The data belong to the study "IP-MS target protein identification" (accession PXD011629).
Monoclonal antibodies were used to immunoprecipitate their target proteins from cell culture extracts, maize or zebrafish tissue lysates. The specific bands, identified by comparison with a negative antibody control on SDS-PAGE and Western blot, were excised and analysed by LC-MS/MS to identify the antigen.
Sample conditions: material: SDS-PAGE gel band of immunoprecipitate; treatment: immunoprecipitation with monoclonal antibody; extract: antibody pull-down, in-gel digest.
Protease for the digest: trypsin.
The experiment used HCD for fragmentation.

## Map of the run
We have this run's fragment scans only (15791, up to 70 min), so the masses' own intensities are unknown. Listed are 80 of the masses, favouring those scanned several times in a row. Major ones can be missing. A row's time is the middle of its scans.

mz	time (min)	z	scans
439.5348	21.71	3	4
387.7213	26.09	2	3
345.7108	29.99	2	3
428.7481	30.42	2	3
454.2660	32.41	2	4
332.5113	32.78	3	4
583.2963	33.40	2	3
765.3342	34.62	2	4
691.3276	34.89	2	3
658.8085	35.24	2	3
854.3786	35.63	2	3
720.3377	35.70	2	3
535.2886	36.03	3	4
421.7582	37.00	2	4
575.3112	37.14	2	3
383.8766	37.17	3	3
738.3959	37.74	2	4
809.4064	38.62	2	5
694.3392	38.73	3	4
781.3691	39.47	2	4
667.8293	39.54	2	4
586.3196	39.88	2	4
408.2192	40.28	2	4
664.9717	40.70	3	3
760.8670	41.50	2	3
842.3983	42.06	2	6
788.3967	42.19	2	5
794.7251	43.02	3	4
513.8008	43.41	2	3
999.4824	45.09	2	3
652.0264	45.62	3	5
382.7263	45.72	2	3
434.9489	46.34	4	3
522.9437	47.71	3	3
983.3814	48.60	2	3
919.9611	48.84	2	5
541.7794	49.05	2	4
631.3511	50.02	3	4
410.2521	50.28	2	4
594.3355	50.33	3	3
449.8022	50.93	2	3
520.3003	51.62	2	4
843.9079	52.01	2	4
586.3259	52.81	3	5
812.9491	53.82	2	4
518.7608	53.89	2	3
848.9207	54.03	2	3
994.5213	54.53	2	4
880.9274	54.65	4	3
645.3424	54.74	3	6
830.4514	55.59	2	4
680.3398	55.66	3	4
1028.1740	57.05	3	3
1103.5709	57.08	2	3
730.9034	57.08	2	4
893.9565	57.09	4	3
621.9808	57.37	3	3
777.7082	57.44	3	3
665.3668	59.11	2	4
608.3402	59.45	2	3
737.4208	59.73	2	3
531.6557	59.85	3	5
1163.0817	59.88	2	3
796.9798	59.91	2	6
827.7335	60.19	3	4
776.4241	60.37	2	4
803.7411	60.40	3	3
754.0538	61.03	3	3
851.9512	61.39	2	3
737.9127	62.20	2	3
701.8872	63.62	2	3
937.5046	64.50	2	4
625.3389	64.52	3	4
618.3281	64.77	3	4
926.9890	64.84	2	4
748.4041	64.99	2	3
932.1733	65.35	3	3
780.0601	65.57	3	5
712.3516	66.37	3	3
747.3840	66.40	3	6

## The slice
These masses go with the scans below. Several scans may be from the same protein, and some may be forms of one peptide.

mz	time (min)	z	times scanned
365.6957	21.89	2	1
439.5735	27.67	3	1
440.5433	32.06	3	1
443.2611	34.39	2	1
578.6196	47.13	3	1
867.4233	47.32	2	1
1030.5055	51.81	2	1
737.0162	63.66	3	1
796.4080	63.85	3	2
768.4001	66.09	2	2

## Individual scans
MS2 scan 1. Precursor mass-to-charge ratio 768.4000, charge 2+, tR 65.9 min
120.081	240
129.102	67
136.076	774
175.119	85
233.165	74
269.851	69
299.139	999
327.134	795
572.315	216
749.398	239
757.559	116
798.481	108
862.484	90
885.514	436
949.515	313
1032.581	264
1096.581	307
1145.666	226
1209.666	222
Peak labels: 120.08 is F immonium | 136.08 is Y immonium | 175.12 is y1 | 299.14 is a2 | 327.13 is b2 | 572.32 is y5-CH4SO | 749.40 is y6 | 798.48 is y7-CH4SO | 862.48 is y7 | 885.51 is y8-CH4SO | 949.52 is y8 | 1032.58 is y9-CH4SO | 1096.58 is y9 | 1145.67 is y10-CH4SO | 1209.67 is y10
Match: YYLFSLIM(+15.99)NLSR
Probability correct: 99%

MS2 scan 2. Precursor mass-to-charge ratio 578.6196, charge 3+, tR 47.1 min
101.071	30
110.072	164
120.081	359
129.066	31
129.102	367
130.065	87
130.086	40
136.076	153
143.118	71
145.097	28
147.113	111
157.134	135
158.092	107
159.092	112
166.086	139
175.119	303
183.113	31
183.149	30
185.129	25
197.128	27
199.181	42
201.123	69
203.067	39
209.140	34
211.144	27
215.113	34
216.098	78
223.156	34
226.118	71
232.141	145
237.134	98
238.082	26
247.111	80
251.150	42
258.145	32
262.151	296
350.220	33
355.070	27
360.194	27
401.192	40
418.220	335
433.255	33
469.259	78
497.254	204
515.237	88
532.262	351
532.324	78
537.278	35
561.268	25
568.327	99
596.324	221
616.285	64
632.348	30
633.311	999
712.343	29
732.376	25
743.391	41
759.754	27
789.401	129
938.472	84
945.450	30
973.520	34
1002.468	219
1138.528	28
Peak labels: 110.07 is H immonium | 120.08 is F immonium | 158.09 is y1-NH3 | 159.09 is W immonium | 175.12 is y1 | 183.11 is b2-CH4SO | 201.12 is internal-VT | 203.07 is internal-SD | 209.14 is internal-HV-CO | 215.11 is y2-NH3 | 216.10 is internal-TN | 223.16 is internal-IH-CO | 232.14 is y2 | 237.13 is internal-HV | 247.11 is b2 | 251.15 is internal-IH | 258.15 is internal-GVT | 350.22 is internal-IHV | 360.19 is b3 | 401.19 is y3-NH3 | 418.22 is y3 | 433.26 is b4-CH4SO | 469.26 is a4 | 497.25 is b4 | 515.24 is y4-NH3 | 532.26 is y4 | 532.32 is b5-CH4SO | 568.33 is a5 | 596.32 is b5 | 616.29 is y5-NH3 | 633.31 is y5 | 732.38 is y6 | 743.39 is b6 | 789.40 is y7 | 938.47 is b9-CH4SO | 945.45 is b8 | 1002.47 is b9 | 1138.53 is y10
Match: VM(+15.99)IHVFSDGVTNWGR
Probability correct: 99%

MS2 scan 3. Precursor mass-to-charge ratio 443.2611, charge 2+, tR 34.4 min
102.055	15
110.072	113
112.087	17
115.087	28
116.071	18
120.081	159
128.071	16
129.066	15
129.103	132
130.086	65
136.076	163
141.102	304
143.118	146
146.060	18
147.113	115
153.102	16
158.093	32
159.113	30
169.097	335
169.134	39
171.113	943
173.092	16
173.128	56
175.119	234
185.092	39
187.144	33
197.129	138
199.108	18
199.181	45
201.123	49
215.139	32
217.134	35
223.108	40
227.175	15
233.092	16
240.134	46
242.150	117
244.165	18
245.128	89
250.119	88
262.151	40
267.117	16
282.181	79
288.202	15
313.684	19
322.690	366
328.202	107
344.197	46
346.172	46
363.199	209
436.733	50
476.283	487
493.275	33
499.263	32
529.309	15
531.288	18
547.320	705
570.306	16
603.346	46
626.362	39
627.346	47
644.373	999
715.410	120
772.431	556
Peak labels: 112.09 is R-NH3 immonium | 129.07 is internal-GA | 141.10 is internal-AP-CO | 143.12 is a2 | 153.10 is b2-H2O | 158.09 is y1-NH3 | 169.10 is internal-AP | 171.11 is b2 | 175.12 is y1 | 187.14 is internal-LT-CO | 197.13 is internal-LT-H2O | 215.14 is internal-LT | 240.13 is internal-APA | 242.15 is b3 | 262.15 is y2 | 282.18 is internal-PAL | 313.68 is y6-H2O 2+ | 322.69 is y6 2+ | 346.17 is y3-NH3 | 363.20 is y3 | 476.28 is y4 | 529.31 is y5-H2O | 547.32 is y5 | 626.36 is y6-H2O | 627.35 is y6-NH3 | 644.37 is y6 | 715.41 is y7 | 772.43 is y8
Match: LGAPALTSR
Probability correct: 99%

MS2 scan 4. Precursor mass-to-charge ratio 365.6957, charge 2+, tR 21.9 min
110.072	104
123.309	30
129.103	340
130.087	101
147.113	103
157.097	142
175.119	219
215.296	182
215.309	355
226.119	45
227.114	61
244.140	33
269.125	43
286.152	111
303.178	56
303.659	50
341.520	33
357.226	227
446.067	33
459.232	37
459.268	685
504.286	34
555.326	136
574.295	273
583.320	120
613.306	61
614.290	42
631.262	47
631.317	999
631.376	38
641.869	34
Peak labels: 129.10 is a2 | 157.10 is b2 | 175.12 is y1 | 286.15 is y2-NH3 | 303.18 is y2 | 459.27 is y4 | 574.30 is y5 | 613.31 is y6-H2O | 614.29 is y6-NH3 | 631.32 is y6
Match: VGDGVQR
Probability correct: 99%

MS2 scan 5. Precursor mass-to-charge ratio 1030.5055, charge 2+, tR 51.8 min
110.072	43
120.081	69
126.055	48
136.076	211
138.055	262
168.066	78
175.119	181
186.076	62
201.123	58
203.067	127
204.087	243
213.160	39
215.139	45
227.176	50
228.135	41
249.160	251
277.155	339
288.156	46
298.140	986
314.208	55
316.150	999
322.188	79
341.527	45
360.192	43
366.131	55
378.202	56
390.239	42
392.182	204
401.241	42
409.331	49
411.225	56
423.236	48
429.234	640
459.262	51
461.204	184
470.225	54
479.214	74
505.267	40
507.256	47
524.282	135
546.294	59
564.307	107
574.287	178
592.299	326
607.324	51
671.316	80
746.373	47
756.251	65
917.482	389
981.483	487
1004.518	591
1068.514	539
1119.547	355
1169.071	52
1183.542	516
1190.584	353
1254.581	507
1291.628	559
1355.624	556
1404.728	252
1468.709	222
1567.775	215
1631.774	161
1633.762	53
Peak labels: 120.08 is F immonium | 136.08 is Y immonium | 175.12 is y1 | 201.12 is internal-SI | 203.07 is b2 | 215.14 is internal-LT | 227.18 is internal-II | 249.16 is internal-IY-CO | 277.16 is internal-IY | 288.16 is a3 | 298.14 is b3-H2O | 314.21 is internal-SII | 316.15 is b3 | 322.19 is y2 | 360.19 is internal-YLT-H2O | 378.20 is internal-YLT | 390.24 is internal-IIY | 401.24 is a4 | 411.23 is b4-H2O | 423.24 is y3 | 429.23 is b4 | 507.26 is y4-NH3 | 524.28 is y4 | 574.29 is b5-H2O | 592.30 is b5 | 607.32 is y5-CH4SO | 671.32 is y5 | 917.48 is y8-CH4SO | 981.48 is y8 | 1004.52 is y9-CH4SO | 1068.51 is y9 | 1119.55 is y10-CH4SO | 1183.54 is y10 | 1190.58 is y11-CH4SO | 1254.58 is y11 | 1291.63 is y12-CH4SO | 1355.62 is y12 | 1468.71 is y13 | 1567.78 is y14-CH4SO | 1631.77 is y14
Match: DSIIYLTADSPNVM(+15.99)TTFR
Probability correct: 99%

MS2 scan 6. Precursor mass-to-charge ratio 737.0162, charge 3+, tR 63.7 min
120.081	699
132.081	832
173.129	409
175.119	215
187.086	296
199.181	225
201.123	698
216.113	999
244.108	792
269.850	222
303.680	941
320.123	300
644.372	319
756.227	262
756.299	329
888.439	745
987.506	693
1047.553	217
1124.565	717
Peak labels: 120.08 is F immonium | 175.12 is y1 | 216.11 is a2 | 244.11 is b2 | 320.12 is internal-DGF | 644.37 is y6 | 888.44 is y8 | 987.51 is y9 | 1124.57 is y10
Match: GWDGFVEFFHVEDLEGGIR
Probability correct: 90%

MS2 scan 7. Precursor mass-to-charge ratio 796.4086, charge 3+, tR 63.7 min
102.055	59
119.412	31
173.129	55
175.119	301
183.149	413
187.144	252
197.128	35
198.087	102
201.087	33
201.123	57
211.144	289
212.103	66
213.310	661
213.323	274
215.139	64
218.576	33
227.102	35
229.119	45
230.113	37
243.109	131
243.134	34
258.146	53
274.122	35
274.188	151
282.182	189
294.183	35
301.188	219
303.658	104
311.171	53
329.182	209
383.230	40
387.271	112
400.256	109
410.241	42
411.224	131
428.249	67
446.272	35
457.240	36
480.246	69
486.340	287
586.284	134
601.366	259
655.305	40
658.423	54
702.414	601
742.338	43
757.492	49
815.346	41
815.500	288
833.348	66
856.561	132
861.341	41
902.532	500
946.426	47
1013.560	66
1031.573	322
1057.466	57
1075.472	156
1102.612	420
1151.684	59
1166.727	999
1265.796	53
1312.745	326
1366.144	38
Peak labels: 102.06 is E immonium | 173.13 is internal-SI-CO | 175.12 is y1 | 183.15 is internal-PL-CO | 187.14 is a2 | 197.13 is b2-H2O | 201.09 is internal-AE | 201.12 is internal-SI | 211.14 is internal-PL | 215.14 is b2 | 227.10 is internal-EP | 243.11 is internal-NQ | 243.13 is internal-IE | 274.12 is internal-C(+57.02)I | 274.19 is y2 | 282.18 is internal-PLA | 301.19 is y5 2+ | 311.17 is b3-H2O | 329.18 is b3 | 387.27 is y3 | 411.22 is internal-EPLA | 457.24 is b4 | 486.34 is y4 | 586.28 is b5 | 601.37 is y5 | 655.31 is b6-H2O | 702.41 is y6 | 815.50 is y7 | 833.35 is b7 | 902.53 is y8 | 946.43 is b8 | 1013.56 is y9-H2O | 1031.57 is y9 | 1057.47 is b9-H2O | 1075.47 is b9 | 1102.61 is y10 | 1312.75 is y12
Match: TINQESC(+57.02)IEPLAESITDVLVR
Probability correct: 99%

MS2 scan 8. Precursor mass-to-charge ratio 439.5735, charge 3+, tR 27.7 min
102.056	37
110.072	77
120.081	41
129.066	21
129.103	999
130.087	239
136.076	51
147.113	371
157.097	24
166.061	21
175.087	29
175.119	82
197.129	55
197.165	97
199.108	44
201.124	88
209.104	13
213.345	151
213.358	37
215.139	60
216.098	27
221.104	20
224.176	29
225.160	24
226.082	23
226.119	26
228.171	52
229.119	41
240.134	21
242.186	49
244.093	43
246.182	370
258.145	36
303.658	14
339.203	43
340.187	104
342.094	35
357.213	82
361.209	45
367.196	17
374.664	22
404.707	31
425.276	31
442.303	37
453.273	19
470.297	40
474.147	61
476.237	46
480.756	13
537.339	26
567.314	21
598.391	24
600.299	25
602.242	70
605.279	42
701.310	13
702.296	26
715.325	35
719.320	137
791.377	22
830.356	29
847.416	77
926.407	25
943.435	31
Peak labels: 102.06 is E immonium | 129.10 is y1-H2O | 130.09 is y1-NH3 | 147.11 is y1 | 224.18 is b2-H2O | 225.16 is b2-NH3 | 228.17 is y2-H2O | 242.19 is b2 | 246.18 is y2 | 339.20 is b3-H2O | 340.19 is b3-NH3 | 357.21 is b3 | 361.21 is y3 | 442.30 is a4 | 453.27 is b4-NH3 | 470.30 is b4 | 474.15 is internal-NEDD | 476.24 is y4 | 480.76 is y8 2+ | 598.39 is b5 | 605.28 is y5 | 701.31 is y6-H2O | 702.30 is y6-NH3 | 719.32 is y6 | 847.42 is y7
Match: KLDIKNEDDVK
Probability correct: 99%

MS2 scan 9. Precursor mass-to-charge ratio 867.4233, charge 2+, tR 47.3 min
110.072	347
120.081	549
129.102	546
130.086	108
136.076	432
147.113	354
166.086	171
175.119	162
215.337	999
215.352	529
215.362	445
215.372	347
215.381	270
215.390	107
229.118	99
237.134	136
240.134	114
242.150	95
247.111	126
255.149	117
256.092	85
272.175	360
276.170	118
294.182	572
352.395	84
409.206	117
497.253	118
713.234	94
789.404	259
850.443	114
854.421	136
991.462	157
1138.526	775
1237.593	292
Same neutral mass as scan 2, at another charge and at about the same time. Shared peaks include scan 2's b2, b4, y1, y7 and y10.
Peak labels: 110.07 is H immonium | 120.08 is F immonium | 175.12 is y1 | 247.11 is b2 | 497.25 is b4 | 789.40 is y7 | 991.46 is y9 | 1138.53 is y10 | 1237.59 is y11
Match: VM(+15.99)IHVFSDGVTNWGR
Probability correct: 90%

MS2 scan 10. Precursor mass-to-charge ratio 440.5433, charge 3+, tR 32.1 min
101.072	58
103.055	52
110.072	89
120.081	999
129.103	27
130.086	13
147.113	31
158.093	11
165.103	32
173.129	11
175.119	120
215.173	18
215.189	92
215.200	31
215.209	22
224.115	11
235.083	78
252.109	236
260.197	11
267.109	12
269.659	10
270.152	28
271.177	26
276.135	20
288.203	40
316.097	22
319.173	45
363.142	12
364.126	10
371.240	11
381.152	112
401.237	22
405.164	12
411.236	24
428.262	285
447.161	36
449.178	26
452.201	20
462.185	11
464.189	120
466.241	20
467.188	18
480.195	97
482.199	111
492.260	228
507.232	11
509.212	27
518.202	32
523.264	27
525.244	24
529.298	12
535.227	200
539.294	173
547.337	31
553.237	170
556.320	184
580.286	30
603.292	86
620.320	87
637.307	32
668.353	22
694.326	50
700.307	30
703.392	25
Peak labels: 101.07 is Q immonium | 110.07 is H immonium | 120.08 is F immonium | 158.09 is y1-NH3 | 175.12 is y1 | 224.12 is a2 | 235.08 is b2-NH3 | 252.11 is b2 | 267.11 is internal-HE | 271.18 is y2-NH3 | 276.14 is internal-FQ | 288.20 is y2 | 363.14 is b3-H2O | 364.13 is b3-NH3 | 371.24 is y3-CH4SO | 381.15 is b3 | 428.26 is y4-CH4SO | 464.19 is b4-H2O | 482.20 is b4 | 492.26 is y4 | 525.24 is a5 | 535.23 is b5-H2O | 553.24 is b5 | 556.32 is y5-CH4SO | 603.29 is y10 2+ | 620.32 is y5 | 700.31 is b6 | 703.39 is y6-CH4SO
Match: NHETAFQGM(+15.99)LR
Probability correct: 99%
Looks chimeric with: HGGGGGGFGGGGFGSR [z=3] - 319.17 is y3 | 466.24 is y4 | 480.20 is b7 | 523.26 is y5 | 580.29 is y6 | 637.31 is y7 | 694.33 is y8

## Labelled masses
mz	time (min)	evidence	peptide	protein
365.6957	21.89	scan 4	VGDGVQR	MCL1
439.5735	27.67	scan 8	KLDIKNEDDVK	MCL1
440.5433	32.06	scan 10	NHETAFQGM(+15.99)LR	MCL1
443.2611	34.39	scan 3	LGAPALTSR	SHMT2
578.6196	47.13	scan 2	VM(+15.99)IHVFSDGVTNWGR	MCL1
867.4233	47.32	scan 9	VM(+15.99)IHVFSDGVTNWGR	MCL1
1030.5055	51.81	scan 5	DSIIYLTADSPNVM(+15.99)TTFR	TRMT10C
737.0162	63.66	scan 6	GWDGFVEFFHVEDLEGGIR	MCL1
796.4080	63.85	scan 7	TINQESC(+57.02)IEPLAESITDVLVR	MCL1
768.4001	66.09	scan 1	YYLFSLIM(+15.99)NLSR	PEX11B

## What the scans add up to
- Scans 2, 4, 6, 7, 8, 9 and 10: 6 peptides of Induced myeloid leukemia cell differentiation protein Mcl-1 (MCL1, Q07820, Homo sapiens). These scans cover residues 216-244, 249-263, 280-300 and 311-329 of its 350 residues.